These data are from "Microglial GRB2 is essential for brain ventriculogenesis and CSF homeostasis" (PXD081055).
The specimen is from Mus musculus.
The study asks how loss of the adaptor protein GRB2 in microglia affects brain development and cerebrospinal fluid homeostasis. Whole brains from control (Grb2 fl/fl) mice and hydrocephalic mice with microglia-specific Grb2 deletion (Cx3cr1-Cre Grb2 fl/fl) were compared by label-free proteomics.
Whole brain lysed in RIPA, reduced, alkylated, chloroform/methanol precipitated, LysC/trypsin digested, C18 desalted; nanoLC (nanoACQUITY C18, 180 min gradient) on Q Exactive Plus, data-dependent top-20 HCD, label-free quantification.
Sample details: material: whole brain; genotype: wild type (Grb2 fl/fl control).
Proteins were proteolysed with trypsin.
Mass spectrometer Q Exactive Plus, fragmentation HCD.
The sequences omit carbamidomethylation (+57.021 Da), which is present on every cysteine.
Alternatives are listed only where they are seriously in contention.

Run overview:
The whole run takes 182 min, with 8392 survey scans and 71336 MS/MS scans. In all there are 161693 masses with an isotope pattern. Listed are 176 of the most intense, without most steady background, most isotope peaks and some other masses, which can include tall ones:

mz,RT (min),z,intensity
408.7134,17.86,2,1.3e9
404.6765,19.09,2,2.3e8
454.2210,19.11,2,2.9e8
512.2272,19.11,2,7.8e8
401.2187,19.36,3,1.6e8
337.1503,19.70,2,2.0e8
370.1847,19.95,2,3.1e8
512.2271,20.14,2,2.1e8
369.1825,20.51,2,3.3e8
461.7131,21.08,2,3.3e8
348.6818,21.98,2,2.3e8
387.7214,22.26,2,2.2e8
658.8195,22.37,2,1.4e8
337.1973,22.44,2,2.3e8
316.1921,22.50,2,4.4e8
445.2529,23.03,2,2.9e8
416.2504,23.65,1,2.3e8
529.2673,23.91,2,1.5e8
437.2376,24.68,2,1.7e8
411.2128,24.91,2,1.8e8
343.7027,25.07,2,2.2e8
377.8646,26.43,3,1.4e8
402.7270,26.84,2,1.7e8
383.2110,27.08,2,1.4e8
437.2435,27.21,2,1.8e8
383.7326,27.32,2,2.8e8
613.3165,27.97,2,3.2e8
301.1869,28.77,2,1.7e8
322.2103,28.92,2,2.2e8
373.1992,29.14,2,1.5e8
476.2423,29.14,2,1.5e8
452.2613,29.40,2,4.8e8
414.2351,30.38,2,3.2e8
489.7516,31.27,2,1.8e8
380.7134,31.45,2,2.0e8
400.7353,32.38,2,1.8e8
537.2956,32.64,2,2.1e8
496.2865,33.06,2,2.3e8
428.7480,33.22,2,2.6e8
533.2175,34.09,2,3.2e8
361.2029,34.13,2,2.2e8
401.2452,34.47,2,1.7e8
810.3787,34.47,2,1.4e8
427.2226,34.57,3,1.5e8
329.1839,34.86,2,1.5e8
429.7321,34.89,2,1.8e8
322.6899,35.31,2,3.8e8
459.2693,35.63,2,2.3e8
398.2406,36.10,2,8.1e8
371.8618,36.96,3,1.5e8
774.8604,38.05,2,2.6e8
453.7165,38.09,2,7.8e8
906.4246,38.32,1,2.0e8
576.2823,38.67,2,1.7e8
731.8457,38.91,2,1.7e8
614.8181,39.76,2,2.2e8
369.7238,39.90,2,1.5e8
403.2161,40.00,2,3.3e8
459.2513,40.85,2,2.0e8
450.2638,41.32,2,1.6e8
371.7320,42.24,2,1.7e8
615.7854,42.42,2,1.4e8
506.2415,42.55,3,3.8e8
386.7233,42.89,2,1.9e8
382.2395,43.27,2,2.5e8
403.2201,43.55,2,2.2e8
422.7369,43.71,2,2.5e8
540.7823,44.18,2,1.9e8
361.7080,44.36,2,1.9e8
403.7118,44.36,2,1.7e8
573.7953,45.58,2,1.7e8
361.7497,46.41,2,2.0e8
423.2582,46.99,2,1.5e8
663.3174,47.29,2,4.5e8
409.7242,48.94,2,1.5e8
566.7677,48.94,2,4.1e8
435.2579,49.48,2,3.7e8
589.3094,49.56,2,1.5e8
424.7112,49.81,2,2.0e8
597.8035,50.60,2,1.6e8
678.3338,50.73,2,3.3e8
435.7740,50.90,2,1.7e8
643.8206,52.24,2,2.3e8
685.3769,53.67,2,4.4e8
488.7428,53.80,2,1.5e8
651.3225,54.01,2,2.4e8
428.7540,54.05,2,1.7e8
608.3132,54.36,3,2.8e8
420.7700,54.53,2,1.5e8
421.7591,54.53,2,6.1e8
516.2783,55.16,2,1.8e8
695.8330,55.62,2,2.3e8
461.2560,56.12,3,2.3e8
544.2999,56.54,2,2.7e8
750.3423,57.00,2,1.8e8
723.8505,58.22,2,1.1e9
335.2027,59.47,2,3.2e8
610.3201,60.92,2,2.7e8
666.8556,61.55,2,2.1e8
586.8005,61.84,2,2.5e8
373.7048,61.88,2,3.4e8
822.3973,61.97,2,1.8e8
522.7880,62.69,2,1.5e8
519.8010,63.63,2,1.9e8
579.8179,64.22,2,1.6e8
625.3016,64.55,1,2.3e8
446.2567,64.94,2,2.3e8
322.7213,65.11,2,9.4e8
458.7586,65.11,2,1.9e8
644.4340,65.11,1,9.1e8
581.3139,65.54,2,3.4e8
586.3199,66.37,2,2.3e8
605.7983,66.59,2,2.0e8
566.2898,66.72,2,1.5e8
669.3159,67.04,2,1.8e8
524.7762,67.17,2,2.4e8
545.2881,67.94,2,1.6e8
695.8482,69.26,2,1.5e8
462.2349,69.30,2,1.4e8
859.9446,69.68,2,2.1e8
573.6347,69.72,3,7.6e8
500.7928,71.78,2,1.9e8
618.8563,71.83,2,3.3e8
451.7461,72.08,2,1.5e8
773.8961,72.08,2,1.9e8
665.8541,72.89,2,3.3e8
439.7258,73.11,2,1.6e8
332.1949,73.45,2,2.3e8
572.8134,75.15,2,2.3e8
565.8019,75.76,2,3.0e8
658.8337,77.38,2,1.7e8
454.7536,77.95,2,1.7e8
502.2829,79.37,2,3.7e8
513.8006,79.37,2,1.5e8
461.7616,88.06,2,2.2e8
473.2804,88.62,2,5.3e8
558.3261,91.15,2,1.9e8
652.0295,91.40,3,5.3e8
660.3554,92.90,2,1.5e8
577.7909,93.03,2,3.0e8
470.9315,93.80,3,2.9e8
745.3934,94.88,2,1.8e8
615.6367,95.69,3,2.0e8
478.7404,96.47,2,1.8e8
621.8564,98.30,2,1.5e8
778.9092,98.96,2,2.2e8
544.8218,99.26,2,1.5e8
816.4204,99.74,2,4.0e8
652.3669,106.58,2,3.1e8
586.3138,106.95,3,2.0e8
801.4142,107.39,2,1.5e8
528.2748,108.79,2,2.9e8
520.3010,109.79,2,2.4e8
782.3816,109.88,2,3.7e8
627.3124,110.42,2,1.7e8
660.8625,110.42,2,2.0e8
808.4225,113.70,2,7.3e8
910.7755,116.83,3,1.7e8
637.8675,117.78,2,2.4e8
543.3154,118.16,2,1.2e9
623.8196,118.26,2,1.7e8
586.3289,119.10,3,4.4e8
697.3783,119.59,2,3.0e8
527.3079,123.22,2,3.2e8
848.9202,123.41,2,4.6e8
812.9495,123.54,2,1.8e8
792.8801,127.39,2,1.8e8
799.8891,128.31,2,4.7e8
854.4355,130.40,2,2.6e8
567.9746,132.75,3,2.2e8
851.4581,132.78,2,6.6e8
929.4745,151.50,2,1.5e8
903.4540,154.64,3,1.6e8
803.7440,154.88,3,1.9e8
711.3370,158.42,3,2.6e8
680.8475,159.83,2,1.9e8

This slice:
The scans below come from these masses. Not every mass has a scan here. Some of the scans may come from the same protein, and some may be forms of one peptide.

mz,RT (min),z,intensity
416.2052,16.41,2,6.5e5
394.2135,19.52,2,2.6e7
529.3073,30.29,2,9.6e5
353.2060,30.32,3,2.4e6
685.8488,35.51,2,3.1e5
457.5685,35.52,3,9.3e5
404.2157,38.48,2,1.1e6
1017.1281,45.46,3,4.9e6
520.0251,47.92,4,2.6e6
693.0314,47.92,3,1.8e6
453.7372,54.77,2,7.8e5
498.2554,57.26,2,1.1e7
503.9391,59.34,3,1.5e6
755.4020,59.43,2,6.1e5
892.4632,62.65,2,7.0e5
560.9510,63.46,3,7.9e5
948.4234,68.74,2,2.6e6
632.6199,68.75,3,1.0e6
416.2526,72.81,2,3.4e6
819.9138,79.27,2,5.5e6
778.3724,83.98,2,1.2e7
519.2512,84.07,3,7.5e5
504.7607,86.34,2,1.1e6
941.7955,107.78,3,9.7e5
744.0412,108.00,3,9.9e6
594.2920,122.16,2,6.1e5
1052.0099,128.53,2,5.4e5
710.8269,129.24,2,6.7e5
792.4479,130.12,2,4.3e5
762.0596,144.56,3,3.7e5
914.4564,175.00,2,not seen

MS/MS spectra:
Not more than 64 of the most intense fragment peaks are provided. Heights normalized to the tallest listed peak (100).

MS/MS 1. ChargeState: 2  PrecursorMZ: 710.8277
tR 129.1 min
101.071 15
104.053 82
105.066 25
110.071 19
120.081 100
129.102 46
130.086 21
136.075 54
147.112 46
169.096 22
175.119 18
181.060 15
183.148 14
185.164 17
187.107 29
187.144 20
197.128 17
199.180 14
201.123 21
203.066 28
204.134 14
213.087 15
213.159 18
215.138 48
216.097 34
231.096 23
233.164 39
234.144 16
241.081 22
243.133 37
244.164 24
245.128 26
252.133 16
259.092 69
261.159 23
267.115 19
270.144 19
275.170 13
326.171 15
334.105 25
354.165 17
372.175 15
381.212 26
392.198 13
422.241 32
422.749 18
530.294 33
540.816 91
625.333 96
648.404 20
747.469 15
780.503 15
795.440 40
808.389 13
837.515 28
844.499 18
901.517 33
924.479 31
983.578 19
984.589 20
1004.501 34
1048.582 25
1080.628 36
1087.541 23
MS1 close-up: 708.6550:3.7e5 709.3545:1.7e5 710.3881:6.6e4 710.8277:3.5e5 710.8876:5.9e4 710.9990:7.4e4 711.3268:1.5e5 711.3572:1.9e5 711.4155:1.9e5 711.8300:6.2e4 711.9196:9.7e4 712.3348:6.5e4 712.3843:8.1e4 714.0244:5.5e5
Explained peaks: 104.053: imm(M); 120.081: imm(F); 129.102: y1-H2O; 130.086: y1-NH3; 136.075: imm(Y); 147.112: y1; 203.066: b2; 234.144: y2; 334.105: b3; 381.212: y3; 392.198: internal PFF; 625.333: y5; 795.440: y7; 924.479: y8; 1087.541: y9
Proposed sequence: SDMYEGLPFFSK, high, 99%
Probably mixed in: EEIFGPVM[Oxidation]QILK [z=2] - 259.092: b2; 372.175: b3; 844.499: y7; 901.517: y8; 1048.582: y9

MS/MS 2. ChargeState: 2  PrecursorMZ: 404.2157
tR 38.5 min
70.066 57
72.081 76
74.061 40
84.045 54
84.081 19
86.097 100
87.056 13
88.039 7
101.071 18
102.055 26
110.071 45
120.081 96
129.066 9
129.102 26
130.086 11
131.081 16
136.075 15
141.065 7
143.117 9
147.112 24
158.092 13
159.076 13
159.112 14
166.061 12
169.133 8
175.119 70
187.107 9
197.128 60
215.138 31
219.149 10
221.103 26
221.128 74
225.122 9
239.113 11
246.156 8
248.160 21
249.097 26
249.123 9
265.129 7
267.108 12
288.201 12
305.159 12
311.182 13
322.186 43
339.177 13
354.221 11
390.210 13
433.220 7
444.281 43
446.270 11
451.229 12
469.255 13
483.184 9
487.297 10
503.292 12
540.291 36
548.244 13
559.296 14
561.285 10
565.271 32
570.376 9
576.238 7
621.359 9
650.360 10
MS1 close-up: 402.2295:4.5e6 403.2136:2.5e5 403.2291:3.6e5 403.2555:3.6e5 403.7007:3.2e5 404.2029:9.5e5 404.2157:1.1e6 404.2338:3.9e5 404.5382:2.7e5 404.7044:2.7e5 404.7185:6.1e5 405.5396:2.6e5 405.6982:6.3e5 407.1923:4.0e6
Explained peaks: 70.066: imm(P); 72.081: imm(V); 74.061: a1; 84.081: imm(K-NH3); 88.039: imm(D); 120.081: imm(F); 129.102: y1-H2O; 130.086: y1-NH3; 147.112: y1; 221.128: a2; 248.160: y2; 249.123: b2; 444.281: y4
Proposed sequence: TFDPVTK, low, 40%

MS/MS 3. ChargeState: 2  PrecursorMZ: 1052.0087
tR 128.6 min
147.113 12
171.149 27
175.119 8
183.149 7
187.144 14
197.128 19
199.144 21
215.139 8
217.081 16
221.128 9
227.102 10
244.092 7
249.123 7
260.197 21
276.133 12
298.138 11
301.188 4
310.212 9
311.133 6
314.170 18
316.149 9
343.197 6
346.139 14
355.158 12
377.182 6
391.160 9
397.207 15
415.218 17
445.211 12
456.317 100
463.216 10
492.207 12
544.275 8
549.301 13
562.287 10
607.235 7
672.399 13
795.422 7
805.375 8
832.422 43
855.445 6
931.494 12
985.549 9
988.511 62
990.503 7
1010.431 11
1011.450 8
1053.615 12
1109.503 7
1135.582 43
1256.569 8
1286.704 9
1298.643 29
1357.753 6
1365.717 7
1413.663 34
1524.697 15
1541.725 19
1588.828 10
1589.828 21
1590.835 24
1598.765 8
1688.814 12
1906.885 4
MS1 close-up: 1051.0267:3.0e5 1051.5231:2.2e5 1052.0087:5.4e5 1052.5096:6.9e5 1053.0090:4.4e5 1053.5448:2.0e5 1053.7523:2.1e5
Explained peaks: 147.113: y1; 171.149: a2; 197.128: internal PV; 199.144: b2; 217.081: internal DT; 221.128: internal TF-CO; 227.102: internal EP; 244.092: internal QD; 249.123: internal TF; 260.197: y2; 276.133: internal FQ; 298.138: internal VDT-H2O; 310.212: internal PVI; 314.170: b3; 316.149: internal VDT; 377.182: internal TFQ; 391.160: internal FQD; 397.207: b4-H2O; 415.218: b4; 456.317: y4; 463.216: internal VDTF; 492.207: internal DTFQ; 544.275: b5-H2O; 562.287: b5; 672.399: y6; 805.375: b7; 832.422: y7; 931.494: y8; 988.511: y9; 1135.582: y10; 1298.643: y11; 1413.663: y12; 1524.697: y13-NH3; 1541.725: y13
Proposed sequence: VVDTFQDYFGVCSEPVIK, high, 99%

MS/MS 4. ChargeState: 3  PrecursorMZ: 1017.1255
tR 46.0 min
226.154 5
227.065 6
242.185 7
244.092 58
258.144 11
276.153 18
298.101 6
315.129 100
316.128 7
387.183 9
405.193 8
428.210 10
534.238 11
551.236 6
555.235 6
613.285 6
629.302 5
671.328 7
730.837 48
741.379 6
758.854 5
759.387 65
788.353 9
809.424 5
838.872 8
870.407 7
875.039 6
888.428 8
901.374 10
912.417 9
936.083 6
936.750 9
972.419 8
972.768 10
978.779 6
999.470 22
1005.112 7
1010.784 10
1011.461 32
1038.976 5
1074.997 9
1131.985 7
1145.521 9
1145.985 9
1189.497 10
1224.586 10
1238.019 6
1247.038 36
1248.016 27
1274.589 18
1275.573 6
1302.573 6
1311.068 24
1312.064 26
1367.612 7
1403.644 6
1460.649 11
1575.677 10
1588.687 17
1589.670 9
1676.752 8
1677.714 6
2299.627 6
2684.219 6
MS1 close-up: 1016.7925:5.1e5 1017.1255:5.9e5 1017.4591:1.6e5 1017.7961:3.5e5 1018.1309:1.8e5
Explained peaks: nothing assigned
Proposed sequence: no confident match

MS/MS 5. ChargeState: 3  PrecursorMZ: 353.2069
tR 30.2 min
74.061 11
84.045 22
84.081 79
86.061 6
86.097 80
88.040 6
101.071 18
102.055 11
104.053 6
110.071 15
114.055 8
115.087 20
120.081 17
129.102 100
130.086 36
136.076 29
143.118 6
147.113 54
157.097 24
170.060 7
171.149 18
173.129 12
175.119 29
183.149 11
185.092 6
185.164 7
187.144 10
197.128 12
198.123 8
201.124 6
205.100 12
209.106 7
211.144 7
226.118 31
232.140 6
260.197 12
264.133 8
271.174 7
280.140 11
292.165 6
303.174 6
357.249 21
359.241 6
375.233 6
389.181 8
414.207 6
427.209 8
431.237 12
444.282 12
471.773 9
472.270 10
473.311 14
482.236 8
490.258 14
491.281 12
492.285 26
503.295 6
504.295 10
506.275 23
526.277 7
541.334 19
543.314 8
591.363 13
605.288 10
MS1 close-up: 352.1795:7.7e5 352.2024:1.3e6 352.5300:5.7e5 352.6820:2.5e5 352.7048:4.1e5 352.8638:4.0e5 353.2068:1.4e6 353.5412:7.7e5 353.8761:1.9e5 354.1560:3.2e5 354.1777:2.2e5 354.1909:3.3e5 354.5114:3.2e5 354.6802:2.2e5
Explained peaks: 74.061: y1^2; 84.045: imm(Q-NH3); 84.081: imm(K-NH3); 86.097: imm(L/I); 101.071: imm(Q); 129.102: y1-H2O; 130.086: y1-NH3; 136.076: imm(Y); 147.113: y1; 198.123: a2; 226.118: b2; 260.197: y2; 271.174: y5^2; 357.249: y3; 389.181: b3; 444.282: y4; 471.773: y8-H2O^2; 472.270: y8-NH3^2; 541.334: y5
Proposed sequence: PQYKPSPLK, high, 99%

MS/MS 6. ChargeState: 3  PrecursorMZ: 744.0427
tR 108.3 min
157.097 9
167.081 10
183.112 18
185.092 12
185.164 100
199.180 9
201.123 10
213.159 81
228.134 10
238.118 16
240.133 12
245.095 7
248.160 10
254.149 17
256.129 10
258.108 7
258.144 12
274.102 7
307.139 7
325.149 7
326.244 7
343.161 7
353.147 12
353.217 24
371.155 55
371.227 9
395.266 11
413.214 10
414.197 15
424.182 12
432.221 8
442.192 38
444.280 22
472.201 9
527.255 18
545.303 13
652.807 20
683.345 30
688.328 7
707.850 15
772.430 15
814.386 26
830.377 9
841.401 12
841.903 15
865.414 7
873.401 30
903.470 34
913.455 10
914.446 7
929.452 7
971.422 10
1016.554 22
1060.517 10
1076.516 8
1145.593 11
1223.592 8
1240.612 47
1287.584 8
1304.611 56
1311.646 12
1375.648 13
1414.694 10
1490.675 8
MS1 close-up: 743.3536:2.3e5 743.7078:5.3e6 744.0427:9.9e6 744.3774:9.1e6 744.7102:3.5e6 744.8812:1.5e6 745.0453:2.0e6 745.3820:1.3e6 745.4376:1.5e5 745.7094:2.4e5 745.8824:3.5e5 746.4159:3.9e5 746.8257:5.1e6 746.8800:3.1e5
Explained peaks: 157.097: b2; 248.160: y2; 444.280: y4; 707.850: y13^2; 1414.694: y13
Proposed sequence: GVLNMSLTPSQGTHTFDPVTK, low, 60%

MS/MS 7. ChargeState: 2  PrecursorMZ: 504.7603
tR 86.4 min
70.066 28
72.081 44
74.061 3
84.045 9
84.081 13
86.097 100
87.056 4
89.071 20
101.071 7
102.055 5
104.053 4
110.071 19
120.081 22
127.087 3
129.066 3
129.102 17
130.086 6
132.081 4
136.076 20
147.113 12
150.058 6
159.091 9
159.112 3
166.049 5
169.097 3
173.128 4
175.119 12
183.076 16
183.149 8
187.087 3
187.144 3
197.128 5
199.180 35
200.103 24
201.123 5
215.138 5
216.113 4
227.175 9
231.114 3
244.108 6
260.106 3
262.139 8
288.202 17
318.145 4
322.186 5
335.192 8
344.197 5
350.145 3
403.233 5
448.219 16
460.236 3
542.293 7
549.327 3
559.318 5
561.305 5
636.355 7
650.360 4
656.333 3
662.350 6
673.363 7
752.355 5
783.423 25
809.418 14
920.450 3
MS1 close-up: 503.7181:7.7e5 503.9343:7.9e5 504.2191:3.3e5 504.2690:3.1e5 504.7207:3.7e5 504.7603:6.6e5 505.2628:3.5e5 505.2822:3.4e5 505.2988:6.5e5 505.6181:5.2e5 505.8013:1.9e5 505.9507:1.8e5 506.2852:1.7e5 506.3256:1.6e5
Explained peaks: 74.061: imm(T); 84.045: imm(Q-NH3); 84.081: imm(K-NH3); 86.097: imm(L/I); 101.071: imm(Q); 120.081: imm(F); 129.102: y1-H2O; 130.086: y1-NH3; 147.113: y1; 159.091: imm(W); 183.076: b2-NH3; 200.103: b2; 262.139: y2; 448.219: b4; 460.236: y7-H2O^2; 561.305: b5; 662.350: y5; 809.418: y6; 920.450: y7-NH3
Proposed sequence: AQFTIWDK, high, 99%
Probably mixed in: LIFSTITSK [z=2] - 227.175: b2; 335.192: y3; 549.327: y5; 636.355: y6; 783.423: y7

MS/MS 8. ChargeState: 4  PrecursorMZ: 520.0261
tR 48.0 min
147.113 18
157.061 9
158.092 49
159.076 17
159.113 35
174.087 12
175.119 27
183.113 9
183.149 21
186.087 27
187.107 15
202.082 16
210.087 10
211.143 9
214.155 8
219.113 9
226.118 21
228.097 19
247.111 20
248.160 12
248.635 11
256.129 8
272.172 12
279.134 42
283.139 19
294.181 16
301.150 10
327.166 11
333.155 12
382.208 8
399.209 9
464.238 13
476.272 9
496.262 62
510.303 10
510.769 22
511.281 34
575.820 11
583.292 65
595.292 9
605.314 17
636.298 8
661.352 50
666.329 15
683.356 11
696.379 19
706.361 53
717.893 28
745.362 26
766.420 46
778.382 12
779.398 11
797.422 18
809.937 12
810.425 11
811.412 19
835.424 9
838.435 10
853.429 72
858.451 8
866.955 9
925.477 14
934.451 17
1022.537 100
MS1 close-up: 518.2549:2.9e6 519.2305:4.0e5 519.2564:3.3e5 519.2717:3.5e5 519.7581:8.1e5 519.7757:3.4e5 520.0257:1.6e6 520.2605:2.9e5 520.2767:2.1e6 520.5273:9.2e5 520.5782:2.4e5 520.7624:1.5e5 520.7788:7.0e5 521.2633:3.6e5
Explained peaks: 158.092: y1-NH3; 159.076: b2; 159.113: internal SV-CO; 174.087: internal NS-CO; 175.119: y1; 183.149: internal PL-CO; 187.107: internal SV; 202.082: internal NS; 211.143: internal PL; 226.118: internal PQ; 228.097: b3-H2O; 248.635: y4^2; 283.139: internal SVN-H2O; 301.150: internal SVN; 327.166: b4-H2O; 382.208: internal PLGN; 399.209: y3; 496.262: y4; 510.303: internal PLGNK; 511.281: y14^3; 575.820: y10^2; 583.292: y5; 661.352: y12^2; 696.379: y6; 717.893: y13^2; 766.420: y14^2; 797.422: y7; 809.937: y15^2; 858.451: y16-NH3^2; 866.955: y16^2; 925.477: y8; 1022.537: y9
Proposed sequence: ASSVNSPLGNKPQTLSPSHR, high, 99%

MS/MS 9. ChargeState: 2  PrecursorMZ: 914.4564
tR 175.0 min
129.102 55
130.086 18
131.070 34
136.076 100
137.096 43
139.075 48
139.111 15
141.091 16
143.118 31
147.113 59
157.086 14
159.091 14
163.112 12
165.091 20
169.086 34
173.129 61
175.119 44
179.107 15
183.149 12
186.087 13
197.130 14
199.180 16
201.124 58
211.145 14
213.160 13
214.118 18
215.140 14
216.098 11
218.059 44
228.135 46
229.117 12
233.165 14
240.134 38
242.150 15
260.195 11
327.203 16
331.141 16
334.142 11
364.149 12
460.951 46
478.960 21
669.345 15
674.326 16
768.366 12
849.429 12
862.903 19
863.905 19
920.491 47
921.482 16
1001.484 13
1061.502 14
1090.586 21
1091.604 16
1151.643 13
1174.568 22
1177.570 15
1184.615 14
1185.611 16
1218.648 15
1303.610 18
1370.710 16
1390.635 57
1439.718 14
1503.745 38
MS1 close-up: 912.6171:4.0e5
Explained peaks: nothing assigned
Proposed sequence: unassigned

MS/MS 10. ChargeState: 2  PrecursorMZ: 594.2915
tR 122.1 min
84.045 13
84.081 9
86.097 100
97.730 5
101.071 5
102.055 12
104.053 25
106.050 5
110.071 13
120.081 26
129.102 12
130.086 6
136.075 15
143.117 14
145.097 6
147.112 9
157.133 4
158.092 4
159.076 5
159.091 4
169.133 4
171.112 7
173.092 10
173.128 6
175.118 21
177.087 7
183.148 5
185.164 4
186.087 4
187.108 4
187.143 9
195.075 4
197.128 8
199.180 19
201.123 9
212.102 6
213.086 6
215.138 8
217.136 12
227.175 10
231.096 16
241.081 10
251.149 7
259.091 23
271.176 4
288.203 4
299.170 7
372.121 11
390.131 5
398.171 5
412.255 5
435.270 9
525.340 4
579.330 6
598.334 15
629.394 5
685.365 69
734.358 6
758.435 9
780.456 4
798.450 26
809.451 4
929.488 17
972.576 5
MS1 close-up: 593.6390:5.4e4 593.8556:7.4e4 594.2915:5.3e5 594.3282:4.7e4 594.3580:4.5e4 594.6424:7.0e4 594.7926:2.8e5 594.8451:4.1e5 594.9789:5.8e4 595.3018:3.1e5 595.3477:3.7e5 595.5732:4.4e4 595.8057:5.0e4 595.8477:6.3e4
Explained peaks: 84.045: imm(E-H2O); 86.097: imm(L/I); 102.055: a1; 104.053: imm(M); 120.081: imm(F); 136.075: imm(Y); 158.092: y1-NH3; 173.128: internal IS-CO; 175.118: y1; 201.123: internal IS; 231.096: a2; 241.081: b2-H2O; 259.091: b2; 271.176: y2-NH3; 288.203: y2; 372.121: b3-H2O; 390.131: b3; 398.171: internal SYF; 435.270: y3; 598.334: y4; 685.365: y5; 798.450: y6; 929.488: y7
Proposed sequence: EEMISYFLR, high, 99%

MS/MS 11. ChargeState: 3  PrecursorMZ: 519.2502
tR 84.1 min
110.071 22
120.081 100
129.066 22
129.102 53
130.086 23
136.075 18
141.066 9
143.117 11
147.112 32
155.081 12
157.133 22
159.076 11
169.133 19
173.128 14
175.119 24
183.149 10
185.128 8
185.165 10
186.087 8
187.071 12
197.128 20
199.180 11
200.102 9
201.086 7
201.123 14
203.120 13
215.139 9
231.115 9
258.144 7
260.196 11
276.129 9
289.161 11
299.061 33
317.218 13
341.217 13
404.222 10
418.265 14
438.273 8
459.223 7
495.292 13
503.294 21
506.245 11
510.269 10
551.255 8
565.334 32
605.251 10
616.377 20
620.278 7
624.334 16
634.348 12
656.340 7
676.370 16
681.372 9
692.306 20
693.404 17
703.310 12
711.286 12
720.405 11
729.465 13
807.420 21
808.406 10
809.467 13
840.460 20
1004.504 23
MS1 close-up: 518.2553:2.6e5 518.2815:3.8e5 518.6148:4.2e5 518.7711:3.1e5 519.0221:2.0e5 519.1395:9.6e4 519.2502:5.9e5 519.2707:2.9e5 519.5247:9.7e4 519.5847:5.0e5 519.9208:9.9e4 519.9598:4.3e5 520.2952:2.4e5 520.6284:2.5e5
Explained peaks: 120.081: imm(F); 129.066: b2; 129.102: y1-H2O; 130.086: y1-NH3; 147.112: y1; 200.102: b3; 201.123: y4-NH3^2; 260.196: y2; 317.218: y3; 418.265: y4; 565.334: y5; 676.370: y6-NH3; 840.460: y7
Proposed sequence: AGAESDGQFQFTGIK, high, 99%

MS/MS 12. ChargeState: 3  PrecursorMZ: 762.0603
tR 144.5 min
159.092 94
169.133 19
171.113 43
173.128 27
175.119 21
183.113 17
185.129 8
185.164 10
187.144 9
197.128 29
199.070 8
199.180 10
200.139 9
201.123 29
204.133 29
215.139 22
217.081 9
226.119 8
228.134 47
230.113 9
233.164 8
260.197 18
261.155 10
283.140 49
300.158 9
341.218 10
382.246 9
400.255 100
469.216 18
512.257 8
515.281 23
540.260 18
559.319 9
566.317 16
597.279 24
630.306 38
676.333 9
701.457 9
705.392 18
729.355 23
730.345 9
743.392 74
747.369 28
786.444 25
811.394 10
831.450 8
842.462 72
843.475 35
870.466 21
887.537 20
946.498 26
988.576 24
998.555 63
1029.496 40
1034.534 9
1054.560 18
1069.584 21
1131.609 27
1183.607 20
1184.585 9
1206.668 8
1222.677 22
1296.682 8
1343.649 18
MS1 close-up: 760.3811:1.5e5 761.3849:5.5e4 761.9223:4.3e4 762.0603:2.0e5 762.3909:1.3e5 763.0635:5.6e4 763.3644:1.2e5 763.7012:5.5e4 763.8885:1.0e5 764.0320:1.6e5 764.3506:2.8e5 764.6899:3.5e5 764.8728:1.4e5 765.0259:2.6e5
Explained peaks: 159.092: imm(W); 169.133: internal PV-CO; 171.113: b2; 197.128: internal PV; 204.133: y2; 226.119: internal APG; 228.134: internal AGV; 230.113: internal TQ; 283.140: internal PGQ; 300.158: b3; 382.246: y4-H2O; 400.255: y4; 469.216: internal PGQW; 515.281: y5; 597.279: internal PGQWAG; 630.306: y6; 676.333: b6; 729.355: b7-H2O; 730.345: b7-NH3; 743.392: y7; 747.369: b7; 842.462: y8; 998.555: y10; 1029.496: b10; 1069.584: y11; 1343.649: b13
Proposed sequence: LGETQFAPGQWAGVVLDDPVGK, high, 99%

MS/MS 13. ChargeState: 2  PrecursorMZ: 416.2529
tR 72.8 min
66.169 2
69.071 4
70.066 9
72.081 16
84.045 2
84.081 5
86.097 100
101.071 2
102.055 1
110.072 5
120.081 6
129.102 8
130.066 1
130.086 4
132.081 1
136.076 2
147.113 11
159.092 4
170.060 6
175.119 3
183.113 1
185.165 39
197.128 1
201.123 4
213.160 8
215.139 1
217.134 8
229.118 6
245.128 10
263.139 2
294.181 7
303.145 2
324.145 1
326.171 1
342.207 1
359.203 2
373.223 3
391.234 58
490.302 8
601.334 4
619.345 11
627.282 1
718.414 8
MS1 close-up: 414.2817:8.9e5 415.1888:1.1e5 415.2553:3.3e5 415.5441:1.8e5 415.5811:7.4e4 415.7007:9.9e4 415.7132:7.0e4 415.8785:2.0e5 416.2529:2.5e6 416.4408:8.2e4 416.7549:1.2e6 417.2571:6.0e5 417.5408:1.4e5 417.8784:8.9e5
Explained peaks: 70.066: imm(P); 72.081: imm(V); 84.045: imm(E-H2O); 84.081: imm(K-NH3); 86.097: imm(L/I); 102.055: imm(E); 120.081: imm(F); 129.102: y1-H2O; 130.086: y1-NH3; 147.113: y1; 185.165: a2; 197.128: internal VP; 201.123: internal VE-CO; 213.160: b2; 217.134: internal PF-CO; 229.118: internal VE; 245.128: internal PF; 294.181: y2; 326.171: internal EVP; 373.223: y3-H2O; 391.234: y3; 490.302: y4; 601.334: y5-H2O; 619.345: y5; 718.414: y6
Proposed sequence: IVEVPFK, high, 99%

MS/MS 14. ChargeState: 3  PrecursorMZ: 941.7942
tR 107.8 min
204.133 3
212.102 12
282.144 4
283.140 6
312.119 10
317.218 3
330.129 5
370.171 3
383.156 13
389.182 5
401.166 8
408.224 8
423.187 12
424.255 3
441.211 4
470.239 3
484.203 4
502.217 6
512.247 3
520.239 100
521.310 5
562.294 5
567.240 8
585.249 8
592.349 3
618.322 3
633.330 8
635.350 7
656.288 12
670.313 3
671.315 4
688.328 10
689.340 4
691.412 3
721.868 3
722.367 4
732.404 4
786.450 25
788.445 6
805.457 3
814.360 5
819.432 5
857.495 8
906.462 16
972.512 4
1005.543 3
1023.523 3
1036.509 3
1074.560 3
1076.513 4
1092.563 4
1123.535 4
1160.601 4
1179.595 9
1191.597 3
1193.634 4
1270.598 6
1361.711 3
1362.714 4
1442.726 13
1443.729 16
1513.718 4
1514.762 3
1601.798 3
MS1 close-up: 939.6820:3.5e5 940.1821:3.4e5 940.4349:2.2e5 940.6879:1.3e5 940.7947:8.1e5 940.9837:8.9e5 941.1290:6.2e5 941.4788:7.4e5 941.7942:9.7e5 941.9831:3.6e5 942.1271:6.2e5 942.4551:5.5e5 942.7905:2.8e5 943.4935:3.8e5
Explained peaks: 562.294: y6; 633.330: y7; 670.313: b14-H2O^2; 732.404: y8; 819.432: y9; 906.462: y10; 1074.560: y12-H2O; 1092.563: y12; 1179.595: y13; 1270.598: b13; 1361.711: y15-H2O; 1362.714: y15-H2O 13C
Proposed sequence: MAMGVSALTHSPSSSSISSVSSVASSVGGR, fairly high, 90%

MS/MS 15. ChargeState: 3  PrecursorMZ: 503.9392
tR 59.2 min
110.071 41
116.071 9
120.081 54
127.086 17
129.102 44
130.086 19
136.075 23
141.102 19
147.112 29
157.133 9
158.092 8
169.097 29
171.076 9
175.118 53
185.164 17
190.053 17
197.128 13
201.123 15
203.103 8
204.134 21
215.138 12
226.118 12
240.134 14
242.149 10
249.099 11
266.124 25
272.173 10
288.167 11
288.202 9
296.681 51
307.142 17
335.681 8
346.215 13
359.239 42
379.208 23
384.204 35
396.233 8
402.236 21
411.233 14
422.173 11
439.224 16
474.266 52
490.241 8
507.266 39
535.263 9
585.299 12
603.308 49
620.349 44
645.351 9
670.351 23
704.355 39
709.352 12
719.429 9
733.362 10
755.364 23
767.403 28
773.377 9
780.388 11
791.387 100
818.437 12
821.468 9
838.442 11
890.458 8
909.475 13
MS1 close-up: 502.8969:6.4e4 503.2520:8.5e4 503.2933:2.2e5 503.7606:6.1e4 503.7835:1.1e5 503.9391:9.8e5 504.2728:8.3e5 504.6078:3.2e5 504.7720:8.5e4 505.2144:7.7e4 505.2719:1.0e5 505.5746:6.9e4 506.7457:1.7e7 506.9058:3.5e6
Explained peaks: 110.071: imm(H); 158.092: y1-NH3; 175.118: y1; 242.149: b2; 266.124: internal QH; 288.202: y2; 359.239: y3; 379.208: b3; 474.266: y4; 490.241: b4-NH3; 507.266: b4; 585.299: y5-H2O; 603.308: y5; 620.349: b5; 704.355: y6; 773.377: y7-H2O; 791.387: y7; 890.458: y8
Proposed sequence: LQHQLVSTEDALR, high, 99%

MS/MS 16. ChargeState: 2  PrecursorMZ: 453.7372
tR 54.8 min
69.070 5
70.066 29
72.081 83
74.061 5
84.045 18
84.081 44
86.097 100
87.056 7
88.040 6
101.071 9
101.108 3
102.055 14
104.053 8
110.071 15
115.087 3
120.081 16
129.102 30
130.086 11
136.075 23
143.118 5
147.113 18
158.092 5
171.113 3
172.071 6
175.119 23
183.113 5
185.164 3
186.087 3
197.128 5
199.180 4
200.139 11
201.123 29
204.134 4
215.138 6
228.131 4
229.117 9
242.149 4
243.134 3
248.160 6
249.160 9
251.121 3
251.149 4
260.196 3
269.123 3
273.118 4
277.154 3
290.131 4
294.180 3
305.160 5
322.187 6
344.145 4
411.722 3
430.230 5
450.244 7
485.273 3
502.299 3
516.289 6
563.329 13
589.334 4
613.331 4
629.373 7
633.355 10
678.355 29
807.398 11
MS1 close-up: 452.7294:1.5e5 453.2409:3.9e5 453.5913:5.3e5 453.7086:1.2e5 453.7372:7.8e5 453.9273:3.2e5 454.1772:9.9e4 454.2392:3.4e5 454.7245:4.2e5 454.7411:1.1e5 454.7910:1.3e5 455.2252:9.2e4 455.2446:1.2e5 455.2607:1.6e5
Explained peaks: 72.081: imm(V); 84.045: imm(E-H2O); 86.097: imm(L/I); 88.040: imm(D); 101.071: imm(Q); 102.055: imm(E); 120.081: imm(F); 158.092: y1-NH3; 175.119: y1; 201.123: a2; 229.117: b2; 242.149: internal LQ; 305.160: y2-NH3; 322.187: y2; 344.145: b3; 450.244: y3; 563.329: y4; 678.355: y5; 807.398: y6
Proposed sequence: VEDLQFR, high, 99%

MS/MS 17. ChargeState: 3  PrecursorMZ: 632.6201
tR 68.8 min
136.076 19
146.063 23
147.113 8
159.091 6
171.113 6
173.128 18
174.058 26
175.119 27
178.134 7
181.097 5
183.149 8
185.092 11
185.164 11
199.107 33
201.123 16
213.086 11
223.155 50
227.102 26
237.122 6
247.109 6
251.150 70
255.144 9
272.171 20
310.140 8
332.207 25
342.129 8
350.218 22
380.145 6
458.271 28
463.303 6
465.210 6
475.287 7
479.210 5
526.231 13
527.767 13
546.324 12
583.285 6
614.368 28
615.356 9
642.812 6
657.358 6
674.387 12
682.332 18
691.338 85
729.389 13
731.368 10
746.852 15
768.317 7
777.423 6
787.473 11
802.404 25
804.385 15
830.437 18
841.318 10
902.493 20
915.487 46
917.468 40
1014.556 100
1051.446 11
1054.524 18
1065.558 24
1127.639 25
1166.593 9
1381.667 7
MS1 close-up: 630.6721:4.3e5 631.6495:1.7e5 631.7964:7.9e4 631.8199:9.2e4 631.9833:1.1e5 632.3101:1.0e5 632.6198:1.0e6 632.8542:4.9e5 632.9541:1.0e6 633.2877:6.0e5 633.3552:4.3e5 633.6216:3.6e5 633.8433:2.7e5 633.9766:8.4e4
Explained peaks: 146.063: a1; 174.058: b1; 175.119: y1; 255.144: y2-NH3; 272.171: y2; 342.129: internal DPE; 458.271: y4; 465.210: internal PTEH; 527.767: y10^2; 583.285: y11-H2O^2; 642.812: y12^2; 682.332: y13-H2O^2; 691.338: y13^2; 729.389: y7; 746.852: y14-H2O^2; 804.385: y15^2; 830.437: y8; 917.468: y9; 1054.524: y10; 1381.667: y13
Proposed sequence: [Acetyl]-MDPEPTEHSTDGVSVPR, high, 99%
Probably mixed in: VTYDIQASLQK [z=2] - 147.113: y1; 201.123: b2; 475.287: y4; 479.210: b4; 546.324: y5; 674.387: y6; 902.493: y8; 1065.558: y9

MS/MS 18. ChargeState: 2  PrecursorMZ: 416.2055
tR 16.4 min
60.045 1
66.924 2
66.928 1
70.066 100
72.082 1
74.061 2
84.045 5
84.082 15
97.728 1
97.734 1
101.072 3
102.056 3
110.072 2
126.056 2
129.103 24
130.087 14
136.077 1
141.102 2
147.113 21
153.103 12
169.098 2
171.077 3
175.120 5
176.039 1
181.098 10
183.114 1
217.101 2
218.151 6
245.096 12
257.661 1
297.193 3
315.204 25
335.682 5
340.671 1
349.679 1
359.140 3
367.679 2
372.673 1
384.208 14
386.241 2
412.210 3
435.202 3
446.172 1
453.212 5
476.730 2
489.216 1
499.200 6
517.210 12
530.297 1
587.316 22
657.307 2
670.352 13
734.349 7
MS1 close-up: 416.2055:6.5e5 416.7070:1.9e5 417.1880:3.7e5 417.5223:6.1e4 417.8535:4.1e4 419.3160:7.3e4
Explained peaks: 60.045: imm(S); 70.066: imm(P); 84.082: imm(K-NH3); 129.103: y1-H2O; 130.087: y1-NH3; 141.102: internal AP-CO; 147.113: y1; 169.098: internal AP; 181.098: b2-CH4SO; 217.101: a2; 218.151: y2; 245.096: b2; 297.193: y3-H2O; 315.204: y3; 335.682: y8-CH4SO^2; 359.140: b4; 367.679: y8^2; 384.208: prec-CH4SO^2; 386.241: y4; 446.172: b5; 453.212: b6-CH4SO; 489.216: a6; 499.200: b6-H2O; 517.210: b6; 530.297: y6; 587.316: y7; 670.352: y8-CH4SO; 734.349: y8
Proposed sequence: PM[Oxidation]GGSAPAK, high, 99%

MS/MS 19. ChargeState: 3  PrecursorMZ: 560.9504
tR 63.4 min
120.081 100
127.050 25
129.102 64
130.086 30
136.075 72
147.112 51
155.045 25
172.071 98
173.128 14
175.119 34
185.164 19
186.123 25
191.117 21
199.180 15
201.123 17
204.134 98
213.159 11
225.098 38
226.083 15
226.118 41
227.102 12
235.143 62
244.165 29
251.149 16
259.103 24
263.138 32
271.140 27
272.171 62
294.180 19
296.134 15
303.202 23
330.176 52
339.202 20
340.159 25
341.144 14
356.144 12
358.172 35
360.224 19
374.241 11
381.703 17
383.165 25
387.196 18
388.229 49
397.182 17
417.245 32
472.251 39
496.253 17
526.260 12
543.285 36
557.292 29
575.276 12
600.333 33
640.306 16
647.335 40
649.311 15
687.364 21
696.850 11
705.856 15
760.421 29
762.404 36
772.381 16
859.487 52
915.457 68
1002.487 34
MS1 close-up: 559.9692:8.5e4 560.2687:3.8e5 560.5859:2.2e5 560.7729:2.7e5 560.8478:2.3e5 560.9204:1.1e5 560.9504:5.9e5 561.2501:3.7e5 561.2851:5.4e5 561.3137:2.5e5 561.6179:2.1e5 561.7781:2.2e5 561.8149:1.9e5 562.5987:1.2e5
Explained peaks: 129.102: y1-H2O; 130.086: y1-NH3; 147.112: y1; 155.045: b2-NH3; 172.071: b2; 271.140: b3; 296.134: internal ASH; 341.144: internal PEN; 374.241: y3; 383.165: internal ASHS; 600.333: y5; 640.306: y12-H2O^2; 649.311: y12^2; 687.364: y6; 696.850: y13-H2O^2; 705.856: y13^2; 915.457: y8; 1002.487: y9
Proposed sequence: GNVLASHSPMSPENIK, high, 99%

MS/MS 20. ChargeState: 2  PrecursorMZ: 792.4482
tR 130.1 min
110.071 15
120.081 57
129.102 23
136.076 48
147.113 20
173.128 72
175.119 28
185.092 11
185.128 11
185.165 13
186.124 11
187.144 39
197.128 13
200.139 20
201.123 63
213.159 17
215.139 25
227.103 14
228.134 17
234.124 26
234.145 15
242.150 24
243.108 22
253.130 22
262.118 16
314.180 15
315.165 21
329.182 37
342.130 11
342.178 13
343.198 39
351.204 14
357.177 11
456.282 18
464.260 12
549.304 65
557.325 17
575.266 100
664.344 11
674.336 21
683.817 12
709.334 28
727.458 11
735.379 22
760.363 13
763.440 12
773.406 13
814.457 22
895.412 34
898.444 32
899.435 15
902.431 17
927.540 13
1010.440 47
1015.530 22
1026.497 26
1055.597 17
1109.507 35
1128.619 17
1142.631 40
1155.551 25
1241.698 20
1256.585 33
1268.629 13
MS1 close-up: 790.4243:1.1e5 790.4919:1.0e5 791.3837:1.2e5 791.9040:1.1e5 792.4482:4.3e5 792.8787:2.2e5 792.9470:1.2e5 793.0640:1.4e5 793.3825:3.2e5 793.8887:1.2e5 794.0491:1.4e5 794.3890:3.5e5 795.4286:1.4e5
Explained peaks: 129.102: y1-H2O; 147.113: y1; 187.144: a2; 197.128: b2-H2O; 215.139: b2; 234.145: y2; 342.130: internal PED; 343.198: b3; 456.282: b4; 575.266: y5; 674.336: y6; 773.406: y7; 1015.530: y9; 1128.619: y10; 1241.698: y11
Proposed sequence: TLQIILEVVPEDSK, high, 99%
Probably mixed in: SIQFVDWCPTGFK [z=2] - 201.123: b2; 329.182: b3; 351.204: y3; 549.304: y5; 709.334: y6; 895.412: y7; 1010.440: y8; 1109.507: y9

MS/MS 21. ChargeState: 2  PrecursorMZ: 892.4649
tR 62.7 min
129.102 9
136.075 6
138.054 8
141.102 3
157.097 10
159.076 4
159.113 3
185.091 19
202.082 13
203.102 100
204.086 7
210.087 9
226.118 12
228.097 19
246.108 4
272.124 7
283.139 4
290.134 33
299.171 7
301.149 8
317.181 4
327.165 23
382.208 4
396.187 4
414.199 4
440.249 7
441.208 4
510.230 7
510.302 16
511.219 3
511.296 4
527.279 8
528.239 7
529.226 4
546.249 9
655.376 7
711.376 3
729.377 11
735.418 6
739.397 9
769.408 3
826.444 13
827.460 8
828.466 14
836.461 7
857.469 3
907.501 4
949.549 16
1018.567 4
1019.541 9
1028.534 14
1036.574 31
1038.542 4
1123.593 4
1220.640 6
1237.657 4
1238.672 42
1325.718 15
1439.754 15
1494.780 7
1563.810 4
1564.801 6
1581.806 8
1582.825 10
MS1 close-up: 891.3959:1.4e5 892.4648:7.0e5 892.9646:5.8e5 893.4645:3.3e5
Relative to scan 8, this peptide measures about 293.16 Da lighter. Recurring here: scan 8's b2. Shifted by that mass: scan 8's y4 to 203.102 (y2 here), y5 to 290.134 (y3 here), y9 to 729.377 (y7 here).
Explained peaks: 159.076: b2; 185.091: y2-H2O; 202.082: internal NS; 203.102: y2; 226.118: internal PQ; 228.097: b3-H2O; 246.108: b3; 272.124: y3-H2O; 283.139: internal SVN-H2O; 290.134: y3; 301.149: internal SVN; 327.165: b4-H2O; 382.208: internal PLGN; 440.249: internal PQTL; 441.208: b5-H2O; 510.302: internal PLGNK; 527.279: internal PQTLS; 528.239: b6-H2O; 529.226: b6-NH3; 546.249: b6; 729.377: y7; 857.469: y8; 1028.534: y10; 1238.672: y12; 1439.754: y14; 1494.780: b15; 1563.810: b16-H2O; 1564.801: b16-NH3; 1581.806: b16
Proposed sequence: ASSVNSPLGNKPQTLSPS, high, 99%

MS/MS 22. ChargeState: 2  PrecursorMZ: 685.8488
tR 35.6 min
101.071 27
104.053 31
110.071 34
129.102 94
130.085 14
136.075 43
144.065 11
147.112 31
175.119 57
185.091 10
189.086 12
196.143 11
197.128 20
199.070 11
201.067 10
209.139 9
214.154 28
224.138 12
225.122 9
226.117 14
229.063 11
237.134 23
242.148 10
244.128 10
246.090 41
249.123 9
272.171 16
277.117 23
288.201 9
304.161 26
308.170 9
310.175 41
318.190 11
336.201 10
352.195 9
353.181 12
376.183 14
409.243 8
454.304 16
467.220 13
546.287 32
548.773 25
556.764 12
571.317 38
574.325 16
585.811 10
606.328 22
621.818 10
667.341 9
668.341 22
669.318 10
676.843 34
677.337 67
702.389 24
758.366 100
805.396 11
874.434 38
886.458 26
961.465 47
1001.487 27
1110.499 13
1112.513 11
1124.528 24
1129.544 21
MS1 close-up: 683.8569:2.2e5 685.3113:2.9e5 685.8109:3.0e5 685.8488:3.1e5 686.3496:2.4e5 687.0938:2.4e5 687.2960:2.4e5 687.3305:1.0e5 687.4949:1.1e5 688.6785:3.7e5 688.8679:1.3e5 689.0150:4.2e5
Explained peaks: 101.071: a1; 175.119: y1; 214.154: a2; 224.138: b2-H2O; 225.122: b2-NH3; 242.148: b2; 304.161: y2; 352.195: b3-H2O; 353.181: b3-NH3; 467.220: b4-H2O; 546.287: y4; 556.764: y9-NH3^2; 621.818: y10^2; 676.843: prec-H2O^2; 677.337: prec-NH3^2; 758.366: y6; 886.458: y7; 1001.487: y8; 1112.513: y9-NH3; 1129.544: y9
Proposed sequence: QLQDKPDLEER, high, 99%
Probably mixed in: MNYSGDQGQTIR [z=2] - 246.090: b2; 288.201: y2; 574.325: y5; 702.389: y6; 874.434: y8; 961.465: y9; 1124.528: y10

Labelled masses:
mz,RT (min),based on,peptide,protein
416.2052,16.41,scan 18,PM[Oxidation]GGSAPAK,Ckap5
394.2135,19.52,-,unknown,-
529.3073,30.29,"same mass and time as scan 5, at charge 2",PQYKPSPLK,Zc2hc1a
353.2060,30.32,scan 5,PQYKPSPLK,Zc2hc1a
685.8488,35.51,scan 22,QLQDKPDLEER,Pnpla8
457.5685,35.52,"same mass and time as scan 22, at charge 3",QLQDKPDLEER,Pnpla8
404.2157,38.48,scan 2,TFDPVTK (only a guess),"Ap3m2 (or a close relative), if the peptide is right"
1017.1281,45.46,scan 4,unknown,-
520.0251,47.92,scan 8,ASSVNSPLGNKPQTLSPSHR,Zc2hc1a
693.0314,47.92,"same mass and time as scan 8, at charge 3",ASSVNSPLGNKPQTLSPSHR,Zc2hc1a
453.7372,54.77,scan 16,VEDLQFR,Clip2 (or a close relative)
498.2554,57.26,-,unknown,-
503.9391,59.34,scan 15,LQHQLVSTEDALR,Clip2
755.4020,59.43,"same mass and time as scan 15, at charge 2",LQHQLVSTEDALR,Clip2
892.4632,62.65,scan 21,ASSVNSPLGNKPQTLSPS,Zc2hc1a
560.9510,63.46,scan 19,GNVLASHSPMSPENIK,Dock3
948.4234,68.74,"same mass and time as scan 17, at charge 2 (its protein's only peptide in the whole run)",[Acetyl]-MDPEPTEHSTDGVSVPR,Slc3a2 (rests on one peptide)
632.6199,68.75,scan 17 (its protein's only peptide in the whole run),[Acetyl]-MDPEPTEHSTDGVSVPR,Slc3a2 (rests on one peptide)
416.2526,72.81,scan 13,IVEVPFK,Gmpr2
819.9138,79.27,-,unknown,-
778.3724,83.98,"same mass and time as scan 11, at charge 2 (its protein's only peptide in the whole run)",AGAESDGQFQFTGIK,Atp5mk (rests on one peptide)
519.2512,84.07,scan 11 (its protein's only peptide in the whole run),AGAESDGQFQFTGIK,Atp5mk (rests on one peptide)
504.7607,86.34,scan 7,AQFTIWDK,Mrpl39
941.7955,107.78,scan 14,MAMGVSALTHSPSSSSISSVSSVASSVGGR,Clip2
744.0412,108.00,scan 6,GVLNMSLTPSQGTHTFDPVTK (uncertain),"Ap3m2, if the peptide is right"
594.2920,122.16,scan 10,EEMISYFLR,Rasgrp2
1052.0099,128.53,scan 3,VVDTFQDYFGVCSEPVIK,Ap3m2
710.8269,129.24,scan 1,SDMYEGLPFFSK,Pnpla8
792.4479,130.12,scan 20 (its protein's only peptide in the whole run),TLQIILEVVPEDSK,Slc7a11 (rests on one peptide)
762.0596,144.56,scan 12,LGETQFAPGQWAGVVLDDPVGK,Clip2
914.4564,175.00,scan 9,unknown,-

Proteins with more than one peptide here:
- Scans 1 and 22: 2 peptides of Calcium-independent phospholipase A2-gamma (Pnpla8, Q8K1N1). These scans cover residues 227-237 and 764-775 of its 776 residues.
- Scans 5, 8 and 21: 3 peptides of Zinc finger C2HC domain-containing protein 1A (Zc2hc1a, Q8BJH1). These scans cover residues 166-174 and 207-226 of its 324 residues.
- Scans 12, 14, 15 and 16: 4 peptides of CAP-Gly domain-containing linker protein 2 (Clip2, Q9Z0H8). These scans cover residues 99-120, 305-334, 443-449 and 987-999 of its 1047 residues. 1 of the peptides could also come from a close relative.